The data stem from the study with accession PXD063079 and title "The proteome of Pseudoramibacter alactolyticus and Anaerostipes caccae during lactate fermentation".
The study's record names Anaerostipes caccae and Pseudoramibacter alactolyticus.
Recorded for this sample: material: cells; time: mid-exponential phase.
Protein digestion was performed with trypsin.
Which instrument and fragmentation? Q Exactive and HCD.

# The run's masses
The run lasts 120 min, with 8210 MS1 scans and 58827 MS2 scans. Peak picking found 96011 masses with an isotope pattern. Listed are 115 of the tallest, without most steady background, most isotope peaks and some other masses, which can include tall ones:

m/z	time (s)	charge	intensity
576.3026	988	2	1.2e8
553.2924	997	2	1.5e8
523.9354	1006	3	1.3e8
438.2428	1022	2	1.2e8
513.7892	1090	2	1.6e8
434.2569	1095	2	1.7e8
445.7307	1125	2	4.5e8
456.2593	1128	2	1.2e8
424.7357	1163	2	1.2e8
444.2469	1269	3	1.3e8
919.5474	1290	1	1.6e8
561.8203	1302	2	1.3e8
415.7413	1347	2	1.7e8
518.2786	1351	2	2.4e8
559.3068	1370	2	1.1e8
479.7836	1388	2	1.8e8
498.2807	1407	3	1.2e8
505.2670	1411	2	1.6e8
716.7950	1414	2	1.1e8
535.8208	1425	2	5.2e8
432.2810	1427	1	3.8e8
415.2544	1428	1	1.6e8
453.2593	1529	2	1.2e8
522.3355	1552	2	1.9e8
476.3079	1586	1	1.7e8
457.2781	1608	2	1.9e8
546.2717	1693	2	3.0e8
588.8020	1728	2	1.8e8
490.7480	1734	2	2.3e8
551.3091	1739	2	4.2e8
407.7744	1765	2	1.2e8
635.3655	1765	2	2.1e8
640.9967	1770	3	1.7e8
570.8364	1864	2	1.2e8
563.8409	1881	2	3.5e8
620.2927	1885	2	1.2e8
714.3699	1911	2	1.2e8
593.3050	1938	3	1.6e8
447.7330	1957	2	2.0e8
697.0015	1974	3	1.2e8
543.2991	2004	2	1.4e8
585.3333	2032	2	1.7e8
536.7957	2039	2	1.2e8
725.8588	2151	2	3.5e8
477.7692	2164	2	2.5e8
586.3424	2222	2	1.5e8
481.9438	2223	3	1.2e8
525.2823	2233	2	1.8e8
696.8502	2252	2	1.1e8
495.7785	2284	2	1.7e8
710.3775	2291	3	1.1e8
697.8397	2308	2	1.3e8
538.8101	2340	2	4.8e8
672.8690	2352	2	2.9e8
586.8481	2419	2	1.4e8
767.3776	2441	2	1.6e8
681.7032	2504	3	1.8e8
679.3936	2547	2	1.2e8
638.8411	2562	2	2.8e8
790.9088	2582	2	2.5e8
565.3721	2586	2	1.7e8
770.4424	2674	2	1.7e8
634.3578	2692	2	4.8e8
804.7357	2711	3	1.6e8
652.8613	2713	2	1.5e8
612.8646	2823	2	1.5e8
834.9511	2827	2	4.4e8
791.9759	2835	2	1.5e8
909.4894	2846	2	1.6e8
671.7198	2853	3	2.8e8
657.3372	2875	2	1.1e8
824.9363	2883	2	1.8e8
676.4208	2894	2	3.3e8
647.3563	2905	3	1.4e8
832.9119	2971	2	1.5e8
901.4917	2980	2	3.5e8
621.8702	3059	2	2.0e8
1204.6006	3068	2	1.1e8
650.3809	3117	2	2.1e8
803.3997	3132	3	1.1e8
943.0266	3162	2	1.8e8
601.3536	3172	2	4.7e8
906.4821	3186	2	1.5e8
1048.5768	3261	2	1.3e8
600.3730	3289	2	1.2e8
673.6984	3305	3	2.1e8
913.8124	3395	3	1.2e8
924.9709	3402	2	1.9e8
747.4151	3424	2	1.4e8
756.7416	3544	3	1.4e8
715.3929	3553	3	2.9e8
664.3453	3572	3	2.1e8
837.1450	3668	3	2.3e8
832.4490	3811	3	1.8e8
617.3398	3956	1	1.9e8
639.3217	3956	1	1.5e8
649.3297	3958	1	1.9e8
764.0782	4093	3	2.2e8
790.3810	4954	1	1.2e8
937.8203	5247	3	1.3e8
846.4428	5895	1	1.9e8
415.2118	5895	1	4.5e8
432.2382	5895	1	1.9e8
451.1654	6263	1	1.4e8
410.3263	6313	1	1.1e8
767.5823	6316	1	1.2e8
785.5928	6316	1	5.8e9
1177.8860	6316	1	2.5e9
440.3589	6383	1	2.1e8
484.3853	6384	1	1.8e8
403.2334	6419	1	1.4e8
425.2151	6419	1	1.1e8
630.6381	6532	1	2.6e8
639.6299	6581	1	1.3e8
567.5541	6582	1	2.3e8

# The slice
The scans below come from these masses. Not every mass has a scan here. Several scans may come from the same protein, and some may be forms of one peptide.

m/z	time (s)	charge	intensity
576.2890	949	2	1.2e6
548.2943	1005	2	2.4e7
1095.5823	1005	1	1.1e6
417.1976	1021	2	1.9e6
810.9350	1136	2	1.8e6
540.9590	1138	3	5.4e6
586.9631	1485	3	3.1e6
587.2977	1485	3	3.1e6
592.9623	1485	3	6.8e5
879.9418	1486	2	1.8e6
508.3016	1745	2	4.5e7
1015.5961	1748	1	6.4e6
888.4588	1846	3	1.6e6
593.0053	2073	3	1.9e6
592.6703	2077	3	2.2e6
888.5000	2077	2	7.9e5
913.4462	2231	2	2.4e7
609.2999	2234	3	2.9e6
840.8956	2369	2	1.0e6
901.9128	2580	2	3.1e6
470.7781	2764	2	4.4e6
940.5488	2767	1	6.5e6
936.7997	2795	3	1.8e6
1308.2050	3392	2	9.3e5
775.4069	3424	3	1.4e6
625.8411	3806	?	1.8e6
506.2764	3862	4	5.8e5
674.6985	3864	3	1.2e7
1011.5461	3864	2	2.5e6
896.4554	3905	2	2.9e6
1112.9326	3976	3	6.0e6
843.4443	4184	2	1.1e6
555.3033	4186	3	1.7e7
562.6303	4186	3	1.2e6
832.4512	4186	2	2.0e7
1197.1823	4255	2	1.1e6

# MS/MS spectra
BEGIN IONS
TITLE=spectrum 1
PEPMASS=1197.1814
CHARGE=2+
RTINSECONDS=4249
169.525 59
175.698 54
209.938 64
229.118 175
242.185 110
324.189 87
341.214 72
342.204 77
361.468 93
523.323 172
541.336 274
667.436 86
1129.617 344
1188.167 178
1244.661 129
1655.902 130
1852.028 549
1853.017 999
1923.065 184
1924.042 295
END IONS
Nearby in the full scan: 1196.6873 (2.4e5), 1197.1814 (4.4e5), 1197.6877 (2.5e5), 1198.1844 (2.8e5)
Assigned peaks: y_11 1129.617 | y_12 +D 1244.661 | y_16 1655.902 | y_18 +PV 1852.028 | y_19 +A 1923.065 | b_2 +EV 229.118 | b_3 +L 342.204 | b_5 +KA 541.336 | b_3-H2O 324.189 | b_5-H2O 523.323 | p-NH3++ 1188.167 | y_18 M+1 1853.017
Matches:
1. EVLKAPVAQVLDGGLSVIIDEAR isolated at M+1, fairly confident
From: 4-hydroxy-3-methylbut-2-enyl diphosphate reductase (ispH, B0MJ43, Anaerostipes caccae)

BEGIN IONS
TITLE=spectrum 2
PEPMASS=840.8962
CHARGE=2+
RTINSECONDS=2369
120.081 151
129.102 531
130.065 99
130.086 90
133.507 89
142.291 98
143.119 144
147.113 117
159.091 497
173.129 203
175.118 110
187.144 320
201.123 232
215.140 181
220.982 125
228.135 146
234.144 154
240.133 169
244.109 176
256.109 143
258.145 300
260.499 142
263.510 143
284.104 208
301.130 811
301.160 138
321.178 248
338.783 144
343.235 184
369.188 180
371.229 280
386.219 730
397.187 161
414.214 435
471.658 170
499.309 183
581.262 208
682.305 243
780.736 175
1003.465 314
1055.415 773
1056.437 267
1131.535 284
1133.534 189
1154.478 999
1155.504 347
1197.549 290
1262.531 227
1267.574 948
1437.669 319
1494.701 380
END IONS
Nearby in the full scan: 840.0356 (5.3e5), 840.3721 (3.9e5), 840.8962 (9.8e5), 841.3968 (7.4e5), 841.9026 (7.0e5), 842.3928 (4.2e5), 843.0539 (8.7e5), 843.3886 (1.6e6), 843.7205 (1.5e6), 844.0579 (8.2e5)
Assigned peaks: y_1 +K 147.113 | y_2 +S 234.144 | y_3 +S 321.178 | y_5 +ME 581.262 | y_6 +T 682.305 | y_9 +DEE 1055.415 | y_10 +V 1154.478 | y_11 +I 1267.574 | y_13 +GI 1437.669 | y_14 +G 1494.701 | b_2 +WG 244.109 | b_3 +G 301.130 | b_4 +I 414.214 | y_1-H2O 129.102 | y_1-NH3 130.086 | a_4 386.219 | internal GGI 228.135 | Imm-W 159.091
Matches:
1. WGGIIVDEETMESSK, confident
From: Glutamate synthase (NADPH), homotetrameric (gltA, B0MGB5, Anaerostipes caccae)

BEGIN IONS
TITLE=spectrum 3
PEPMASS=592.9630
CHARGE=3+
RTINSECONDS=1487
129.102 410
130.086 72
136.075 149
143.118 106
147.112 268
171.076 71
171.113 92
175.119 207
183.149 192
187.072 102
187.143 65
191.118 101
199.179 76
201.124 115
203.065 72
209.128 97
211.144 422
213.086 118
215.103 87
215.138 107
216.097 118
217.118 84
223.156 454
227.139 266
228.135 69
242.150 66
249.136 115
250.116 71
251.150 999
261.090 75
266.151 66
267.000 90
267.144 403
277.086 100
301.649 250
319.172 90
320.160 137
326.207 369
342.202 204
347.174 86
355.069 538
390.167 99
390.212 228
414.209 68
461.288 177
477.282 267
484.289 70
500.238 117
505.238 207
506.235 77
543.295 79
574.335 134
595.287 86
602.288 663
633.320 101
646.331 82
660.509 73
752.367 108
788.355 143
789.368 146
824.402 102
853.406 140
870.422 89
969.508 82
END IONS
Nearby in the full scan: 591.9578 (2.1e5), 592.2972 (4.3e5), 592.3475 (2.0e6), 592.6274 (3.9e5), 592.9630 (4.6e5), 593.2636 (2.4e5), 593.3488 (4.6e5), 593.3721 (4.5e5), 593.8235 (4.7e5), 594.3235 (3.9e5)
Assigned peaks: y_1 +R 175.119 | y_3 +SG 319.172 | y_4 +A 390.212 | y_5 +D 505.238 | y_6 +P 602.288 | y_6++ 301.649 | y_8 +GE 788.355 | b_2 +M[Oxidation]E 277.086 | b_3 +I 390.167 | b_2-CH4SO 213.086 | b_8-H2O 969.508
Matches:
1. M[Oxidation]EIVKQELGEPDASGR isolated at M+2, confident
From: Glutamate synthase (NADPH), homotetrameric (gltA, B0MGB5, Anaerostipes caccae)

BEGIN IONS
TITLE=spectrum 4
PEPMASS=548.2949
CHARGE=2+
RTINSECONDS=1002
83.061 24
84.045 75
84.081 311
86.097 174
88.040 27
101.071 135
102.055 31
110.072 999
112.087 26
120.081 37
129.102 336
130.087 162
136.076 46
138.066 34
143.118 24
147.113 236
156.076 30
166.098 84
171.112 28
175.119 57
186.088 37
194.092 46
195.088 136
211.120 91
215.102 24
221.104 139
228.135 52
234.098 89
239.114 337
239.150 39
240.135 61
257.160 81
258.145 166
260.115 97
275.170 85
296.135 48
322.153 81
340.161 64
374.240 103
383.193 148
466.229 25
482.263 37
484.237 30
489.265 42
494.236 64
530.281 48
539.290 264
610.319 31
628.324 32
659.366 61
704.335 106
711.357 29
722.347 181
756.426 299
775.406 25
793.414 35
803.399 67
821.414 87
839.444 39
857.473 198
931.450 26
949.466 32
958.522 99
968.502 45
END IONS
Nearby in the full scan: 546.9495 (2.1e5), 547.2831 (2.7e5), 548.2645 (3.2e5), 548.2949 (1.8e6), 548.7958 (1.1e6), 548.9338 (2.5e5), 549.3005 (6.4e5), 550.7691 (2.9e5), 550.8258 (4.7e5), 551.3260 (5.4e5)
Assigned peaks: y_1 +K 147.113 | y_2 +Q 275.170 | y_3 +V 374.240 | y_4 +D 489.265 | y_6 +GL 659.366 | y_7 +P 756.426 | y_8 +T 857.473 | y_9 +T 958.522 | b_2 +HT 239.114 | b_3 +T 340.161 | b_5 +PG 494.236 | b_7 +LD 722.347 | b_8 +V 821.414 | b_9 +Q 949.466 | y_1-H2O 129.102 | y_1-NH3 130.087 | y_2-H2O 257.160 | y_2-NH3 258.145 | b_2-H2O 221.104 | b_3-H2O 322.153 | b_7-H2O 704.335 | b_8-H2O 803.399 | b_9-H2O++ 466.229 | a_2 211.120 | p-H2O++ 539.290 | internal GL-CO 143.118 | internal GL 171.112 | internal DV 215.102 | internal VQ 228.135 | internal PGLD 383.193 | internal PGLDV 482.263 | internal PGLDVQ 610.319 | Imm-Q-NH3 84.045 | Imm-K-NH3 84.081 | Imm-L/I 86.097 | Imm-D 88.040 | Imm-Q 101.071 | Imm-H 110.072
Matches:
1. HTTPGLDVQK, confident
From: Glutamate synthase (NADPH), homotetrameric (gltA, B0MGB5, Anaerostipes caccae)

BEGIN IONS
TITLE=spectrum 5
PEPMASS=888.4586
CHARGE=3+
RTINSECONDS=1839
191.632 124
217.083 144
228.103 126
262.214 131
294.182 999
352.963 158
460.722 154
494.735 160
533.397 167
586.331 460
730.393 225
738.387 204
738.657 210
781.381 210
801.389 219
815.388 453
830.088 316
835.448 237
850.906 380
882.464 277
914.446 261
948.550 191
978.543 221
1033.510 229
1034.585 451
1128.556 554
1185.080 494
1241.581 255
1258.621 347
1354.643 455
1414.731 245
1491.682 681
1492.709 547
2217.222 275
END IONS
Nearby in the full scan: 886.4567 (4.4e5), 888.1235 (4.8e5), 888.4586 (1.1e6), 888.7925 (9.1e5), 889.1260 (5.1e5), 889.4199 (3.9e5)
Assigned peaks: y_2 +FK 294.182 | y_7 835.448 | y_9 +AK 1034.585 | y_10++ +H 586.331 | b_2 +SE 217.083 | b_11 1241.581 | b_12 +L 1354.643 | b_13 +H 1491.682 | b_16++ +HAK 914.446 | b_20++ 1128.556 | b_21++ +I 1185.080 | b_22++ +F 1258.621
Matches:
1. SEEEAPARLEELHHAKEEGIIFK isolated at M+1, fairly confident
From: Glutamate synthase (NADPH), homotetrameric (gltA, B0MGB5, Anaerostipes caccae)

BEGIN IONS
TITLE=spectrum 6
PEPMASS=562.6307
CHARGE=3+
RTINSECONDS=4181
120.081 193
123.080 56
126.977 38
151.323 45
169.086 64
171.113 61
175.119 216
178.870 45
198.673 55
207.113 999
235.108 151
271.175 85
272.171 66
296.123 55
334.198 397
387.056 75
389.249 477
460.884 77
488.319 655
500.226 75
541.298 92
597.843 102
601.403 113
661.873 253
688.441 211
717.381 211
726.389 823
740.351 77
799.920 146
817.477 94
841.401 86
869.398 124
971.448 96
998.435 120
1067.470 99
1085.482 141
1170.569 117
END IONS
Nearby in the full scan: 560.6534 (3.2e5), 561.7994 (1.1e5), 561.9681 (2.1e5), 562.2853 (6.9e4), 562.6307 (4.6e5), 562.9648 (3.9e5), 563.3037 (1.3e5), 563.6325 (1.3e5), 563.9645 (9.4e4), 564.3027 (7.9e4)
Assigned peaks: y_1 +R 175.119 | y_3 +TI 389.249 | y_4 +V 488.319 | y_5 +L 601.403 | y_6 +S 688.441 | y_7 +E 817.477 | y_9++ +LE[Cation:Na] 541.298 | y_10++ +L 597.843 | y_11++ +Q 661.873 | y_12++ +E 726.389 | y_13++ +F 799.920 | b_2 +SF 235.108 | b_7 869.398 | b_8 +E 998.435 | b_9 +S 1085.482 | y_2-NH3 271.175 | y_12-H2O++ 717.381 | b_9-H2O 1067.470 | a_2 207.113 | a_7 841.401 | Imm-F 120.081
Matches:
1. SFEQLLEESLVTIR + a sodium ion in place of a proton (+21.982 Da) (site open), fairly confident
From: 4-hydroxy-3-methylbut-2-enyl diphosphate reductase (ispH, B0MJ43, Anaerostipes caccae)

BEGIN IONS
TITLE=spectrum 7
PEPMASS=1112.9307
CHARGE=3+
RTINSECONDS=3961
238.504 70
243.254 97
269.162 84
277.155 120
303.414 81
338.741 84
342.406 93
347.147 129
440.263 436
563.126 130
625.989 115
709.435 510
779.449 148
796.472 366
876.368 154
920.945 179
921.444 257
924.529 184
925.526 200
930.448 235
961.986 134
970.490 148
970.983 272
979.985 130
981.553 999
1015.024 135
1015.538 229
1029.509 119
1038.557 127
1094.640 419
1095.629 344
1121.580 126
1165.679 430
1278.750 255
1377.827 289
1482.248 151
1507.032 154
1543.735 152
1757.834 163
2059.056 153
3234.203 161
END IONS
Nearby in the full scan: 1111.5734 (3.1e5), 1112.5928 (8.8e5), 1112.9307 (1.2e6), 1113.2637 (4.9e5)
Assigned peaks: y_6 709.435 | y_7 +S 796.472 | y_8 +Q 924.529 | y_9 +G 981.553 | y_10 +I 1094.640 | y_11 +A 1165.679 | y_12 +I 1278.750 | y_13 +V 1377.827 | b_4 440.263 | b_5++ +P 269.162 | b_7 +IE 779.449 | b_14 1543.735 | b_16 +VD 1757.834 | b_17-H2O++ 920.945 | b_17-NH3++ 921.444 | b_18-H2O++ 970.490 | b_18-NH3++ 970.983 | y_8 M+1 925.526
Matches:
1. RSPVPIEGSNYDIDVDTVVIAIGQSPNPLIR isolated at M+2, leaning
2. RSPVPIEGSN[Deamidated]YDIDVDTVVIAIGQSPNPLIR isolated at M+1, doubtful
The extra dalton could be deamidation or an isotope peak.
From: Glutamate synthase (NADPH), homotetrameric (gltA, B0MGB5, Anaerostipes caccae)

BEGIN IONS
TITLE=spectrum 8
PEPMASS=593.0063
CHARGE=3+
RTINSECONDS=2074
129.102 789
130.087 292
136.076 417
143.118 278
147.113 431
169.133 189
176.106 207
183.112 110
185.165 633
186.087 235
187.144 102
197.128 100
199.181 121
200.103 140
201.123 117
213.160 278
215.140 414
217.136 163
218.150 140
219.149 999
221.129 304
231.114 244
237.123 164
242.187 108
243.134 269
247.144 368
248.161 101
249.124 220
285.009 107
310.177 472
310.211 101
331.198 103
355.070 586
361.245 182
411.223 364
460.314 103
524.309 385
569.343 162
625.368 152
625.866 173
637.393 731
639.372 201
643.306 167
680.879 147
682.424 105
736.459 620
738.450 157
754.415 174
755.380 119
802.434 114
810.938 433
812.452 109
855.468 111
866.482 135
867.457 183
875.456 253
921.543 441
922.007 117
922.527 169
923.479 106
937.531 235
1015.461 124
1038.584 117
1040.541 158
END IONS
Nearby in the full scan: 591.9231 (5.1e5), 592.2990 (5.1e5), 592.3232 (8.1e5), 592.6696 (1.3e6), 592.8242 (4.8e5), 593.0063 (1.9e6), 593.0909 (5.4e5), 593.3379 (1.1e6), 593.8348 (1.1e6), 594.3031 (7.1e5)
Assigned peaks: y_1 +K 147.113 | y_2 +Y 310.177 | y_3 +T 411.223 | y_4 +L 524.309 | y_5 +L 637.393 | y_6 +V 736.459 | y_8 +GQ 921.543 | b_2 +VL 213.160 | b_8 855.468 | b_10 +GQ 1040.541 | y_1-H2O 129.102 | y_1-NH3 130.087 | a_2 185.165 | Imm-Y 136.076
Matches:
1. VLKVNDGEGQVLLTYK isolated at M+1, confident
From: 4-hydroxy-3-methylbut-2-enyl diphosphate reductase (ispH, B0MJ43, Anaerostipes caccae)

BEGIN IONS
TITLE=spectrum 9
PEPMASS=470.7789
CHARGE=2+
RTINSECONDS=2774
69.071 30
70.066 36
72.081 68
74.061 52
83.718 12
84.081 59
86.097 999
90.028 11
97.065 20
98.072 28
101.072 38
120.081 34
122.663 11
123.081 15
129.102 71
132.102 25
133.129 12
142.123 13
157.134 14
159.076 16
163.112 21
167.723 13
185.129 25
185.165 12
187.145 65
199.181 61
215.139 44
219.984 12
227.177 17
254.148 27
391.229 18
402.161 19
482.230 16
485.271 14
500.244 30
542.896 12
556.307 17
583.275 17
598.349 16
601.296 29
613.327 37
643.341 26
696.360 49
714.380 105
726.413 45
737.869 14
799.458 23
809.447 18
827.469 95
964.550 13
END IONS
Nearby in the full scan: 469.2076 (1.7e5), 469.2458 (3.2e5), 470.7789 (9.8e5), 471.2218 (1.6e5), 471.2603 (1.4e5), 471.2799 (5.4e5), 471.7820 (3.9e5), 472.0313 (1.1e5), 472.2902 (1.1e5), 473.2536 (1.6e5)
Assigned peaks: y_5 613.327 | y_6 +I 726.413 | y_7 +T 827.469 | b_2 +IT 215.139 | y_1-H2O 129.102 | y_7-H2O 809.447 | a_2 187.145 | Imm-T 74.061 | Imm-K-NH3 84.081 | Imm-L/I 86.097
Matches:
1. ITIDHITK, fairly confident
From: ABC transporter, ATP-binding protein (ANACAC_02990, B0MHM8, Anaerostipes caccae)

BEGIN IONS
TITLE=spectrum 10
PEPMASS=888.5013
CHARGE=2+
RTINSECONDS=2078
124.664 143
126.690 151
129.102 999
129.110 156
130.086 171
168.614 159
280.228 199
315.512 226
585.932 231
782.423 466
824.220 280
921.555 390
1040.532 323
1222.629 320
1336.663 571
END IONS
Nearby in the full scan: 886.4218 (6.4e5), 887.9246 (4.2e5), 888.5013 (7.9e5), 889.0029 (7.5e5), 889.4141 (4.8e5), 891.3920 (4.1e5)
Assigned peaks: y_8 921.555 | y_11 +DGE 1222.629 | y_12 +N 1336.663 | y_14++ +KV 782.423 | b_10 1040.532 | y_1-H2O 129.102 | y_1-NH3 130.086
Matches:
1. VLKVNDGEGQVLLTYK, fairly confident
From: 4-hydroxy-3-methylbut-2-enyl diphosphate reductase (ispH, B0MJ43, Anaerostipes caccae)

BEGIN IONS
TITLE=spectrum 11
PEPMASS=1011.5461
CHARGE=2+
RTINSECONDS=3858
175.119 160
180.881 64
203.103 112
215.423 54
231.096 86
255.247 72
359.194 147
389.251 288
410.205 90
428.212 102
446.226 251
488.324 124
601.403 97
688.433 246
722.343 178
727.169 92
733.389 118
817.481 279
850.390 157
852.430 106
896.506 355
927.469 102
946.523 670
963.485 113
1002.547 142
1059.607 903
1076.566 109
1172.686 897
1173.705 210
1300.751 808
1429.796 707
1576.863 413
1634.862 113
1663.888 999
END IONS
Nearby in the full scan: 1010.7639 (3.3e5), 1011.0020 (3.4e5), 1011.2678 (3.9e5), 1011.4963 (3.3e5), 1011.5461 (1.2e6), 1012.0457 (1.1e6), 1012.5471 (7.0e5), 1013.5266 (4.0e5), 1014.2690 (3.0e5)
Against scan 6, this peptide measures about 336.21 Da heavier. Recurring here: scan 6's y_1, y_3, y_4, y_5, y_6 and y_7.
Assigned peaks: y_1 +R 175.119 | y_3 +TI 389.251 | y_4 +V 488.324 | y_5 +L 601.403 | y_6 +S 688.433 | y_7 +E 817.481 | y_8 +E 946.523 | y_9 +L 1059.607 | y_10 +L 1172.686 | y_11 +Q 1300.751 | y_12 +E 1429.796 | y_13 +F 1576.863 | y_14 +S 1663.888 | y_15++ +K 896.506 | b_2 +TE 231.096 | b_3 +K 359.194 | b_4 +S 446.226 | b_6 +FE 722.343 | b_7 +Q 850.390 | b_8 +L 963.485 | b_9 +L 1076.566 | b_4-H2O 428.212 | a_2 203.103 | p-H2O++ 1002.547
Matches:
1. TEKSFEQLLEESLVTIR, confident
From: 4-hydroxy-3-methylbut-2-enyl diphosphate reductase (ispH, B0MJ43, Anaerostipes caccae)

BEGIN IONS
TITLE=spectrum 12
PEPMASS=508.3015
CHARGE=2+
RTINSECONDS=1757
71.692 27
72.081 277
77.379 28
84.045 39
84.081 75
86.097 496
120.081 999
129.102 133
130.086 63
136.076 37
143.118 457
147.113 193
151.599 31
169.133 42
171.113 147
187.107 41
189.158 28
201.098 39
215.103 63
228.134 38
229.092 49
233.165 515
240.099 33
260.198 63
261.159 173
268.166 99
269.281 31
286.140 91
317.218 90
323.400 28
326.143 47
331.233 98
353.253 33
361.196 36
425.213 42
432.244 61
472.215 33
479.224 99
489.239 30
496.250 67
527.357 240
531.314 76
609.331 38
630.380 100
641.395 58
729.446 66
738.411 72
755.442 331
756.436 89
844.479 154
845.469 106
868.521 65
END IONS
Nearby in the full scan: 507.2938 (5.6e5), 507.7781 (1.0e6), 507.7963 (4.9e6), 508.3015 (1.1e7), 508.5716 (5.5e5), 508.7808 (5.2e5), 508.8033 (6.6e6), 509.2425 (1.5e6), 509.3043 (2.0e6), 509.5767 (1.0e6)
Assigned peaks: y_1 +K 147.113 | y_2 +I 260.198 | y_3 +A 331.233 | y_5 +PV 527.357 | y_6 +N 641.395 | y_7 +N 755.442 | y_8 +L 868.521 | b_2 +FL 261.159 | b_4 +NN 489.239 | y_1-H2O 129.102 | y_1-NH3 130.086 | y_7-NH3 738.411 | b_4-NH3 472.215 | a_2 233.165 | internal VA-CO 143.118 | internal VA 171.113 | internal NN-CO 201.098 | internal LN 228.134 | internal NN 229.092 | internal PVA 268.166 | internal NNP 326.143 | internal NNPV 425.213 | Imm-V 72.081 | Imm-K-NH3 84.081 | Imm-L/I 86.097 | Imm-F 120.081
Matches:
1. FLNNPVAIK, confident
From: Glutamate synthase (NADPH), homotetrameric (gltA, B0MGB5, Anaerostipes caccae)

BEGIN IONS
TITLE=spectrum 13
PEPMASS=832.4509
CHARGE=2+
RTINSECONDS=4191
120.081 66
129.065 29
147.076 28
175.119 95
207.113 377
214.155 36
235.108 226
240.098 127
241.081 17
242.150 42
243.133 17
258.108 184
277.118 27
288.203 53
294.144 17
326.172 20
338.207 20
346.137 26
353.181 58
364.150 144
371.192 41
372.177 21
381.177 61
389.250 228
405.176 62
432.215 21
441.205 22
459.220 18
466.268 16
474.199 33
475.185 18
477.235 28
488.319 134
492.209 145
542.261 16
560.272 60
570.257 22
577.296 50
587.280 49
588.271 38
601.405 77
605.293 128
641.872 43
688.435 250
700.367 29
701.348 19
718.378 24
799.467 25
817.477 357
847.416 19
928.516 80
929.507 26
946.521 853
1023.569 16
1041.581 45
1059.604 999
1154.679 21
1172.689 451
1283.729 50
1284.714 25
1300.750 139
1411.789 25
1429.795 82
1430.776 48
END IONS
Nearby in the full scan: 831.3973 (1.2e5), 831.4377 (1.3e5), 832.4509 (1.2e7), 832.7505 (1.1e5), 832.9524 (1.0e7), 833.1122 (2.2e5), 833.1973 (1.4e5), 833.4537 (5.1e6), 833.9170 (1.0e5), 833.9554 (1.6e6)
Against scan 6, the neutral mass is about 21.98 Da lighter. The peaks in common include scan 6's b_2, y_1, y_3, y_4, y_5, y_6 and y_7. Moved by the same mass: that scan's b_7 to 847.416.
Assigned peaks: y_1 +R 175.119 | y_2 +I 288.203 | y_3 +T 389.250 | y_4 +V 488.319 | y_5 +L 601.405 | y_6 +S 688.435 | y_7 +E 817.477 | y_8 +E 946.521 | y_9 +L 1059.604 | y_10 +L 1172.689 | y_11 +Q 1300.750 | y_12 +E 1429.795 | b_2 +SF 235.108 | b_3 +E 364.150 | b_4 +Q 492.209 | b_5 +L 605.293 | b_6 +L 718.378 | b_7 +E 847.416 | y_7-H2O 799.467 | y_8-H2O 928.516 | y_10-H2O 1154.679 | y_11-NH3 1283.729 | y_11-H2O++ 641.872 | y_12-H2O 1411.789 | b_3-H2O 346.137 | b_4-H2O 474.199 | b_4-NH3 475.185 | b_5-H2O 587.280 | b_5-NH3 588.271 | b_6-H2O 700.367 | b_6-NH3 701.348 | a_2 207.113 | a_5 577.296 | internal QL-CO 214.155 | internal EQ-H2O 240.098 | internal QL 242.150 | internal LE 243.133 | internal EQ 258.108 | internal FE 277.118 | internal EQL-H2O 353.181 | internal EQL 371.192 | internal LEE 372.177 | internal FEQ 405.176 | Imm-F 120.081
Matches:
1. SFEQLLEESLVTIR, confident
From: 4-hydroxy-3-methylbut-2-enyl diphosphate reductase (ispH, B0MJ43, Anaerostipes caccae)

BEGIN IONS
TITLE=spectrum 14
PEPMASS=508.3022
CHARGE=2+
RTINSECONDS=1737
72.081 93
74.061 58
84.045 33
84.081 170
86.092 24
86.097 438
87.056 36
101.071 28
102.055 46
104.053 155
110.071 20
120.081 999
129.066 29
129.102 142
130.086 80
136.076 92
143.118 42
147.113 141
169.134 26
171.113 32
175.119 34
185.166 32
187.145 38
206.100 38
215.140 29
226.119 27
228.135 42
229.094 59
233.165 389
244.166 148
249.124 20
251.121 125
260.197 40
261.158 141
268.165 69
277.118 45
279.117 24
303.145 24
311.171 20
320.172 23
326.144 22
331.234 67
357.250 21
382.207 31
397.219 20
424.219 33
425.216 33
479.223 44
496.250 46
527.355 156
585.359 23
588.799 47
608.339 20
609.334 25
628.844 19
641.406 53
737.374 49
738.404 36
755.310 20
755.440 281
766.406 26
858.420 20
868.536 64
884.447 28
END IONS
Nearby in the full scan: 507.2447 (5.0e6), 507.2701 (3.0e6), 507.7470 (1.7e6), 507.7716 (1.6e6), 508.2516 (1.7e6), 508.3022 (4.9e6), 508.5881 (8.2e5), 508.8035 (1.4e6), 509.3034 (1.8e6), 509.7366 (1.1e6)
Same precursor as scan 12 and at about the same time. Shared peaks include scan 12's b_2, y_1, y_2, y_3, y_5 and y_7.
Assigned peaks: y_1 +K 147.113 | y_2 +I 260.197 | y_3 +A 331.234 | y_5 +PV 527.355 | y_7 +NN 755.440 | b_2 +FL 261.158 | y_1-H2O 129.102 | y_1-NH3 130.086 | a_2 233.165 | internal VA-CO 143.118 | internal VA 171.113 | internal LN 228.135 | internal NN 229.094 | internal PVA 268.165 | internal NPV 311.171 | internal NNP 326.144 | internal NPVA 382.207 | internal NNPV 425.216 | Imm-V 72.081 | Imm-K-NH3 84.081 | Imm-L/I 86.097 | Imm-N 87.056 | Imm-F 120.081
Matches:
1. FLNNPVAIK, confident
From: Glutamate synthase (NADPH), homotetrameric (gltA, B0MGB5, Anaerostipes caccae)

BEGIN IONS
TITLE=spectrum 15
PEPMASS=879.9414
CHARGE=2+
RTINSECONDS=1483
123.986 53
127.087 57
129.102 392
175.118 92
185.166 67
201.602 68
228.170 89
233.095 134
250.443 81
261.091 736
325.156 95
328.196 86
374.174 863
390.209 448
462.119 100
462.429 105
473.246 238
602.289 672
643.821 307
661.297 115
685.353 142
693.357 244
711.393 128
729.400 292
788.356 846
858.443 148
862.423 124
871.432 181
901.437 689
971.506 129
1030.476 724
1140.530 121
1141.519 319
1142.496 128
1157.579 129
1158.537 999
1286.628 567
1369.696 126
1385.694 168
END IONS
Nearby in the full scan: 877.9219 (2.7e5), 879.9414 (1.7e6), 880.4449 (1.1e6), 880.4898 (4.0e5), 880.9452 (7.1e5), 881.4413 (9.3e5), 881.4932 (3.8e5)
Assigned peaks: y_1 +R 175.118 | y_4 +ASG 390.209 | y_6 +PD 602.289 | y_8 +GE 788.356 | y_9 +L 901.437 | y_10 +E 1030.476 | y_11 +Q 1158.537 | y_12 +K 1286.628 | y_12++ 643.821 | y_13 +V 1385.694 | y_13++ 693.357 | b_2 +ME 261.091 | b_3 +I 374.174 | b_4 +V 473.246 | b_6 +KQ 729.400 | b_7 +E 858.443 | b_8 +L 971.506 | b_10 +GE 1157.579 | y_11-H2O 1140.530 | y_11-NH3 1141.519 | b_6-H2O 711.393 | a_2 233.095 | p-NH3++ 871.432 | internal VK 228.170
Matches:
1. MEIVKQELGEPDASGR, confident
From: Glutamate synthase (NADPH), homotetrameric (gltA, B0MGB5, Anaerostipes caccae)

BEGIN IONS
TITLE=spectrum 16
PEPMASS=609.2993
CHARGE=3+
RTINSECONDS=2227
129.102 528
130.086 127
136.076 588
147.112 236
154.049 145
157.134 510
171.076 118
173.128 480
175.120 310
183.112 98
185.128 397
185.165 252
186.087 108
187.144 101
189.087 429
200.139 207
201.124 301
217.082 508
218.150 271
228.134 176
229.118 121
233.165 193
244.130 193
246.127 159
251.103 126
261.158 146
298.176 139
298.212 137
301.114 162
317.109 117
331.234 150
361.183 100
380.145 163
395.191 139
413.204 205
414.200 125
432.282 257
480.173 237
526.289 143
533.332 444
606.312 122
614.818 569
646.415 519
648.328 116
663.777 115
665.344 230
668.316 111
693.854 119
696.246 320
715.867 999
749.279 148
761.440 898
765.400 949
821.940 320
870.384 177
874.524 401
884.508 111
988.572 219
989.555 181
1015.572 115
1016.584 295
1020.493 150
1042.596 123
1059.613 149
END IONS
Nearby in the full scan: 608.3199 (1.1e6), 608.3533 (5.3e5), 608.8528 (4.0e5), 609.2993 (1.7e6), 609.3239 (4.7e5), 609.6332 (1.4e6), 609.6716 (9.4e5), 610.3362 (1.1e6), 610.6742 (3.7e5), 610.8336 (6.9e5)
Assigned peaks: y_1 +K 147.112 | y_2 +A 218.150 | y_3 +I 331.234 | y_4 +T 432.282 | y_5 +T 533.332 | y_6 +L 646.415 | y_7 +D 761.440 | y_8 +L 874.524 | y_9 +N 988.572 | y_10 +A 1059.613 | b_2 +SE 217.082 | b_3 +Y 380.145 | b_6 +SND 696.246 | y_1-H2O 129.102 | y_1-NH3 130.086 | y_2-H2O 200.139 | y_2-NH3 201.124 | b_7-H2O 749.279 | a_2 189.087 | internal IA-CO 157.134 | internal IA 185.128 | internal AN 186.087 | internal NL 228.134 | internal LD 229.118 | internal YS 251.103 | internal NDA 301.114 | internal SND 317.109 | internal ANLD 414.200 | internal YSND 480.173 | Imm-Y 136.076
Matches:
1. SEYSNDAANLDLTTIAK, confident
From: 4-hydroxy-3-methylbut-2-enyl diphosphate reductase (ispH, B0MJ43, Anaerostipes caccae)

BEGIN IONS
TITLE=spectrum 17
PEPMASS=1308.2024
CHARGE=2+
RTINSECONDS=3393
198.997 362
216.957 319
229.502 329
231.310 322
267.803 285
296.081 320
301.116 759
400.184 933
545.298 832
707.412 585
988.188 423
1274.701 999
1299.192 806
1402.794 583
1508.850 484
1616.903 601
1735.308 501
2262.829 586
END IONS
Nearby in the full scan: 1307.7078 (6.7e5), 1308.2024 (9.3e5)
Assigned peaks: y_6 707.412 | y_11 1274.701 | y_12 +K 1402.794 | y_14 +DV 1616.903 | b_3 +NGE 301.116 | b_4 +V 400.184 | p-NH3++ 1299.192
Matches:
1. NGEVVEGTVIDVKPDEIILNIGYK isolated at M+1, fairly confident
From: 4-hydroxy-3-methylbut-2-enyl diphosphate reductase (ispH, B0MJ43, Anaerostipes caccae)

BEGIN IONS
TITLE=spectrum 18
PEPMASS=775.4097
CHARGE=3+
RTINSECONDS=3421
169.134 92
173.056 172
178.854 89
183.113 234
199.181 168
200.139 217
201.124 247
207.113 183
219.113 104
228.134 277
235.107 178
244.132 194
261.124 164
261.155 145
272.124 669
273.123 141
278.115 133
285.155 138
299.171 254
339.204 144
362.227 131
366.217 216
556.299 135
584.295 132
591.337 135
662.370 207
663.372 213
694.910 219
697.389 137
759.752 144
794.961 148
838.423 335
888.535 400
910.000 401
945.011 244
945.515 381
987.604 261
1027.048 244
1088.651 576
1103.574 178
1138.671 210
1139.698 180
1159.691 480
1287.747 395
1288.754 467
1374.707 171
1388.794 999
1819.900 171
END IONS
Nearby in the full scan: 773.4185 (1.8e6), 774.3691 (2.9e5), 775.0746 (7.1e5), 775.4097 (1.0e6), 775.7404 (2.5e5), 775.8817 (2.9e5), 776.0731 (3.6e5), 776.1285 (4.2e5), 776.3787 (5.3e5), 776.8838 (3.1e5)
Assigned peaks: y_7 662.370 | y_9 +IL 888.535 | y_10 +V 987.604 | y_11 +T 1088.651 | y_12 +A 1159.691 | y_14 +GA 1287.747 | y_15 +T 1388.794 | y_17++ +TV 794.961 | y_21++ 945.011 | b_2 +DG 173.056 | b_3 +V 272.124 | a_3 244.132 | internal TV-H2O 183.113 | internal TV 201.124 | internal YA-CO 207.113 | internal YA 235.107 | y_7 M+1 663.372 | y_21++ M+1 945.515 | y_14 M+1 1288.754
Matches:
1. DGVYAGGDTVTGAATVILAMGAGKK isolated at M+1, confident
From: Glutamate synthase (NADPH), homotetrameric (gltA, B0MGB5, Anaerostipes caccae)

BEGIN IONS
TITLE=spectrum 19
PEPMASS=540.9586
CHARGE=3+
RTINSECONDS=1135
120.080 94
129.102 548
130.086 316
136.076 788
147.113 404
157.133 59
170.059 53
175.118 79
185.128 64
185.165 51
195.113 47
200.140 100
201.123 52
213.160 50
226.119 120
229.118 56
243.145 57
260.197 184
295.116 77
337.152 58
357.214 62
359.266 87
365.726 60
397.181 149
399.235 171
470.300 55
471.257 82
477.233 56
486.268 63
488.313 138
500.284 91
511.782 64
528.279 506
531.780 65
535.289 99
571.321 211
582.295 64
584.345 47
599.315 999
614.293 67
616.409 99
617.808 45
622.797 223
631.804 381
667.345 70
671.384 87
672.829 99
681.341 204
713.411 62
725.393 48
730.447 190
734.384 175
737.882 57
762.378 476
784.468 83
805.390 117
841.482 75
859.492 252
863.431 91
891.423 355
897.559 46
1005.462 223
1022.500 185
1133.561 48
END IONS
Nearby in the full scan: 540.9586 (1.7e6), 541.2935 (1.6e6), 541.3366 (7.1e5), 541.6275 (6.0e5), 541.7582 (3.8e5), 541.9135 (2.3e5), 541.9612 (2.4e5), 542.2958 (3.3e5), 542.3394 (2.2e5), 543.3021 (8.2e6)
Assigned peaks: y_1 +K 147.113 | y_2 +L 260.197 | y_3 +V 359.266 | y_4 +E 488.313 | y_5 +K 616.409 | y_6 +N 730.447 | y_6++ 365.726 | y_7 +E 859.492 | y_8++ +Y 511.782 | b_3 +RLE 399.235 | b_4 +E 528.279 | b_5 +A 599.315 | b_6 +Y 762.378 | b_7 +E 891.423 | b_8 +N 1005.462 | b_9 +K 1133.561 | b_10++ +E 631.804 | b_11++ +V 681.341 | b_12++ +L 737.882 | y_1-H2O 129.102 | y_1-NH3 130.086 | y_4-H2O 470.300 | y_6-NH3 713.411 | y_6-NH3++ 357.214 | y_7-H2O 841.482 | y_11-H2O++ 667.345 | b_5-NH3 582.295 | b_10-H2O++ 622.797 | b_11-NH3++ 672.829 | a_4 500.284 | a_5 571.321 | a_6 734.384 | a_7 863.431 | p-NH3+++ 535.289 | internal VL-CO 185.165 | internal EV-CO 201.123 | internal VL 213.160 | internal EV 229.118 | internal NK 243.145 | internal NKEV 471.257 | Imm-Y 136.076
Matches:
1. RLEEAYENKEVLK, confident
From: 4-hydroxy-3-methylbut-2-enyl diphosphate reductase (ispH, B0MJ43, Anaerostipes caccae)

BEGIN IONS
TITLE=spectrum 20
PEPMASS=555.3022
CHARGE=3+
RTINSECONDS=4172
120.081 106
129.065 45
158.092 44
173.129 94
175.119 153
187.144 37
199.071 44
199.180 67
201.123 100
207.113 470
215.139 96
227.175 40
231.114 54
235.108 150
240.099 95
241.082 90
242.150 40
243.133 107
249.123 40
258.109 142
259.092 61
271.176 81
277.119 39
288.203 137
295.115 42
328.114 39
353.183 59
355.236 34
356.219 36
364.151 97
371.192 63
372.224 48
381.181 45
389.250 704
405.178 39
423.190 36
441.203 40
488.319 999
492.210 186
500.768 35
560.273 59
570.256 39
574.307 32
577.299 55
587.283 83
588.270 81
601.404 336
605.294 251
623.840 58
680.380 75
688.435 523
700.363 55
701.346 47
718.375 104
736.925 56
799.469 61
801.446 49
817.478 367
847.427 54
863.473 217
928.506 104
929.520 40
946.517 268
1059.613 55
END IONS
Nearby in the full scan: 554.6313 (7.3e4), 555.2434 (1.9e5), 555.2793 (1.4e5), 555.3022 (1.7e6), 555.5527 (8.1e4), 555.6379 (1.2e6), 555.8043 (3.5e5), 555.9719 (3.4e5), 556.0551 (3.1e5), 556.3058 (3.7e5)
The same neutral mass as scan 13, at another charge and at about the same time. Shared peaks include that scan's y_2, y_3, y_4, y_5, y_6, y_7, y_8 and y_9.
Assigned peaks: y_1 +R 175.119 | y_2 +I 288.203 | y_3 +T 389.250 | y_4 +V 488.319 | y_5 +L 601.404 | y_6 +S 688.435 | y_7 +E 817.478 | y_8 +E 946.517 | y_9 +L 1059.613 | b_2 +SF 235.108 | b_3 +E 364.151 | b_4 +Q 492.210 | b_5 +L 605.294 | b_6 +L 718.375 | b_7 +E 847.427 | y_1-NH3 158.092 | y_2-NH3 271.176 | y_3-NH3 372.224 | y_7-H2O 799.469 | y_8-H2O 928.506 | b_5-H2O 587.283 | b_5-NH3 588.270 | b_6-H2O 700.363 | b_6-NH3 701.346 | a_2 207.113 | a_5 577.299 | internal SL-CO 173.129 | internal TI-CO 187.144 | internal LL-CO 199.180 | internal SL 201.123 | internal TI 215.139 | internal LL 227.175 | internal EQ-H2O 240.099 | internal EE-H2O 241.082 | internal QL 242.150 | internal LE 243.133 | internal FE-CO 249.123 | internal EQ 258.109 | internal EE 259.092 | internal FE 277.119 | internal EQL-H2O 353.183 | internal QLL 355.236 | internal LLE 356.219 | internal EQL 371.192 | internal FEQ 405.178 | Imm-F 120.081
Matches:
1. SFEQLLEESLVTIR, confident
From: 4-hydroxy-3-methylbut-2-enyl diphosphate reductase (ispH, B0MJ43, Anaerostipes caccae)

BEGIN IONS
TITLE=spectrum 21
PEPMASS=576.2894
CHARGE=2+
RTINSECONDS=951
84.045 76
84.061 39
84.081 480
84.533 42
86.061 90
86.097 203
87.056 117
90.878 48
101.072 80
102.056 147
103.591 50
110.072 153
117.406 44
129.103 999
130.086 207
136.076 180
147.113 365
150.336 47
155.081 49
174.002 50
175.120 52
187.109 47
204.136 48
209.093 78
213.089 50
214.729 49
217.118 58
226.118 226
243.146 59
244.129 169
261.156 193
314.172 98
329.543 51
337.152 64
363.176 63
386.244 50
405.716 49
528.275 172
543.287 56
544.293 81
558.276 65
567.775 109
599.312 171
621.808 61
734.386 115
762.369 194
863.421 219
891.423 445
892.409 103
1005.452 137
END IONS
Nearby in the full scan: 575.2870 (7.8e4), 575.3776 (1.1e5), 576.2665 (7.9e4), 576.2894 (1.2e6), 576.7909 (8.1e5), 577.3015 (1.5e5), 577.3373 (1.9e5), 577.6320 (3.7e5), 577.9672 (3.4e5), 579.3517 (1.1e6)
Compared with scan 19, the neutral mass is about 469.29 Da lighter. Recurring here: scan 19's b_4, b_5, b_6, b_7, b_8 and y_1. Moved by the same mass: scan 19's y_6 to 261.156 (y_2 here).
Assigned peaks: y_1 +K 147.113 | y_2 +N 261.156 | b_4 528.275 | b_5 +A 599.312 | b_6 +Y 762.369 | b_7 +E 891.423 | b_8 +N 1005.452 | y_1-H2O 129.103 | y_1-NH3 130.086 | y_2-H2O 243.146 | y_2-NH3 244.129 | a_7 863.421 | p-NH3++ 567.775 | Imm-E-H2O 84.045 | Imm-K-NH3 84.081 | Imm-L/I 86.097 | Imm-N 87.056 | Imm-E 102.056 | Imm-Y 136.076
Matches:
1. RLEEAYENK, confident
From: 4-hydroxy-3-methylbut-2-enyl diphosphate reductase (ispH, B0MJ43, Anaerostipes caccae)

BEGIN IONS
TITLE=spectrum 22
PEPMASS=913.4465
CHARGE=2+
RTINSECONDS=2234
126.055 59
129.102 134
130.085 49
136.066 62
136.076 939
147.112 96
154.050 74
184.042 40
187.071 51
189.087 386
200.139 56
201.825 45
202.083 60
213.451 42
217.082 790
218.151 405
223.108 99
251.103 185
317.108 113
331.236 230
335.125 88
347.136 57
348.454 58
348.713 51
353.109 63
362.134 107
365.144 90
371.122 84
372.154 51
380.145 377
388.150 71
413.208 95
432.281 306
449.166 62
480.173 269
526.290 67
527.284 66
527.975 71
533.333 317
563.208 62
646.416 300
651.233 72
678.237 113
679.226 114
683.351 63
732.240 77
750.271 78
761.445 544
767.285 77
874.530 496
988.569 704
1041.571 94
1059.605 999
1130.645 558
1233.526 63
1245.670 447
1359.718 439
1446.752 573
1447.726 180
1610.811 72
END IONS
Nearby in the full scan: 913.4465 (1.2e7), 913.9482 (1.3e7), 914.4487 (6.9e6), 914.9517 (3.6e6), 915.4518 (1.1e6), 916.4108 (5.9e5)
Same neutral mass as scan 16, at another charge and at about the same time. The peaks in common include that scan's y_3, y_4, y_5, y_6, y_7, y_8, y_9 and y_10.
Assigned peaks: y_1 +K 147.112 | y_2 +A 218.151 | y_3 +I 331.236 | y_4 +T 432.281 | y_5 +T 533.333 | y_6 +L 646.416 | y_7 +D 761.445 | y_8 +L 874.530 | y_9 +N 988.569 | y_10 +A 1059.605 | y_11 +A 1130.645 | y_12 +D 1245.670 | y_13 +N 1359.718 | y_14 +S 1446.752 | b_2 +SE 217.082 | b_3 +Y 380.145 | b_7 767.285 | y_1-H2O 129.102 | y_1-NH3 130.085 | y_2-H2O 200.139 | b_3-H2O 362.134 | b_4-H2O 449.166 | b_5-H2O 563.208 | b_6-H2O 678.237 | b_6-NH3 679.226 | b_7-NH3 750.271 | a_2 189.087 | internal DA 187.071 | internal SN 202.083 | internal YS-CO 223.108 | internal YS 251.103 | internal SND 317.108 | internal YSN-H2O 347.136 | internal YSN 365.144 | internal NDAA 372.154 | internal SNDA 388.150 | internal YSND 480.173 | Imm-Y 136.076
Matches:
1. SEYSNDAANLDLTTIAK, confident
From: 4-hydroxy-3-methylbut-2-enyl diphosphate reductase (ispH, B0MJ43, Anaerostipes caccae)

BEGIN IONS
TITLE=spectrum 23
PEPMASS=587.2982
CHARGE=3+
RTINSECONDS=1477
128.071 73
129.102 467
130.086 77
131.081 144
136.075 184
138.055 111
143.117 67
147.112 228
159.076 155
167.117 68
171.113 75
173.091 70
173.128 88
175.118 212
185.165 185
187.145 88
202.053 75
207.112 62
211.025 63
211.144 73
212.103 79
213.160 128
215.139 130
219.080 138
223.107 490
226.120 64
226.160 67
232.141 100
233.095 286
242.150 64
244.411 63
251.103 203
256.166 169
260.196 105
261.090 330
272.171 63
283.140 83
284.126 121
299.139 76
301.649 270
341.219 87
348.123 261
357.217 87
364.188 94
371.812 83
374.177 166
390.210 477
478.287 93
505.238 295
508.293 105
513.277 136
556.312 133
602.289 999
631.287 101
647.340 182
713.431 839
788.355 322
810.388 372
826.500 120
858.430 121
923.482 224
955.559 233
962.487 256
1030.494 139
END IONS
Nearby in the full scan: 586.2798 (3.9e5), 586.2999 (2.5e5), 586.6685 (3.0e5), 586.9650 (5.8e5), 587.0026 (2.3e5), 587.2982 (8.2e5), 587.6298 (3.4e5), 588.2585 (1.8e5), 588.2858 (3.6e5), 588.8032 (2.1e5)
Assigned peaks: y_1 +R 175.118 | y_2 +G 232.141 | y_4 +AS 390.210 | y_5 +D 505.238 | y_6 +P 602.289 | y_6++ 301.649 | y_8 +GE 788.355 | b_2 +ME 261.090 | b_3 +I 374.177 | a_2 233.095 | internal GEP 284.126
Matches:
1. MEIVKQELGEPDASGR isolated at M+1, confident
From: Glutamate synthase (NADPH), homotetrameric (gltA, B0MGB5, Anaerostipes caccae)

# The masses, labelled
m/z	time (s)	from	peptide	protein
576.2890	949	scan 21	RLEEAYENK	ispH
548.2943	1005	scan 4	HTTPGLDVQK	gltA
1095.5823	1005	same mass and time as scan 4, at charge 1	HTTPGLDVQK	gltA
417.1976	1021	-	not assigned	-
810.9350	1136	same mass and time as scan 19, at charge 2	RLEEAYENKEVLK	ispH
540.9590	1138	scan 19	RLEEAYENKEVLK	ispH
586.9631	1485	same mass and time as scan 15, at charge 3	MEIVKQELGEPDASGR	gltA
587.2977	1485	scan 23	MEIVKQELGEPDASGR isolated at M+1	gltA
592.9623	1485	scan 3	M[Oxidation]EIVKQELGEPDASGR isolated at M+2	gltA
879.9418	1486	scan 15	MEIVKQELGEPDASGR	gltA
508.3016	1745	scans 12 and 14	FLNNPVAIK	gltA
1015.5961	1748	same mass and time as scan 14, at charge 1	FLNNPVAIK	gltA
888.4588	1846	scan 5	SEEEAPARLEELHHAKEEGIIFK isolated at M+1	gltA
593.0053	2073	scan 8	VLKVNDGEGQVLLTYK isolated at M+1	ispH
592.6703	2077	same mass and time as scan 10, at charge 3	VLKVNDGEGQVLLTYK	ispH
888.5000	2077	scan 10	VLKVNDGEGQVLLTYK	ispH
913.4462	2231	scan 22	SEYSNDAANLDLTTIAK	ispH
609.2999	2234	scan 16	SEYSNDAANLDLTTIAK	ispH
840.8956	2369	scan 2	WGGIIVDEETMESSK	gltA
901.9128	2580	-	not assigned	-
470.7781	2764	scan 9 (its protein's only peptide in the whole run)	ITIDHITK	ABC transporter, ATP-binding protein (B0MHM8) (rests on one peptide)
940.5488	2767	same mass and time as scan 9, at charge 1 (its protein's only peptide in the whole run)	ITIDHITK	ABC transporter, ATP-binding protein (B0MHM8) (rests on one peptide)
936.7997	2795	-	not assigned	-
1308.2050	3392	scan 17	NGEVVEGTVIDVKPDEIILNIGYK isolated at M+1	ispH
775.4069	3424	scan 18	DGVYAGGDTVTGAATVILAMGAGKK isolated at M+1	gltA
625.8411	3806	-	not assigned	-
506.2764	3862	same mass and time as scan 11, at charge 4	TEKSFEQLLEESLVTIR	ispH
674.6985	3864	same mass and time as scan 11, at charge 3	TEKSFEQLLEESLVTIR	ispH
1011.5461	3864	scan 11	TEKSFEQLLEESLVTIR	ispH
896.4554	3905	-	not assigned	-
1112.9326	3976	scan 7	RSPVPIEGSNYDIDVDTVVIAIGQSPNPLIR isolated at M+2 (uncertain)	gltA
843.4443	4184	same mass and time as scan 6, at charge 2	SFEQLLEESLVTIR with a sodium ion in place of a proton (+21.982 Da) (unlocalised)	ispH
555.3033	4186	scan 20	SFEQLLEESLVTIR	ispH
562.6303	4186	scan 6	SFEQLLEESLVTIR plus a sodium ion in place of a proton (+21.982 Da), site not determined	ispH
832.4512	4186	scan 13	SFEQLLEESLVTIR	ispH
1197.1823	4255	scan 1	EVLKAPVAQVLDGGLSVIIDEAR isolated at M+1	ispH

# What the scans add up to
- Scans 1, 6, 8, 10, 11, 13, 16, 17, 19, 20, 21 and 22: 8 peptides of 4-hydroxy-3-methylbut-2-enyl diphosphate reductase (ispH, B0MJ43, Anaerostipes caccae). These scans cover residues 277-317, 325-341, 350-365 and 375-406 of its 633 residues.
- Scans 2, 3, 4, 5, 7, 12, 14, 15, 18 and 23: 7 peptides of Glutamate synthase (NADPH), homotetrameric (gltA, B0MGB5, Anaerostipes caccae). These scans cover residues 314-345 and 355-451 of its 462 residues.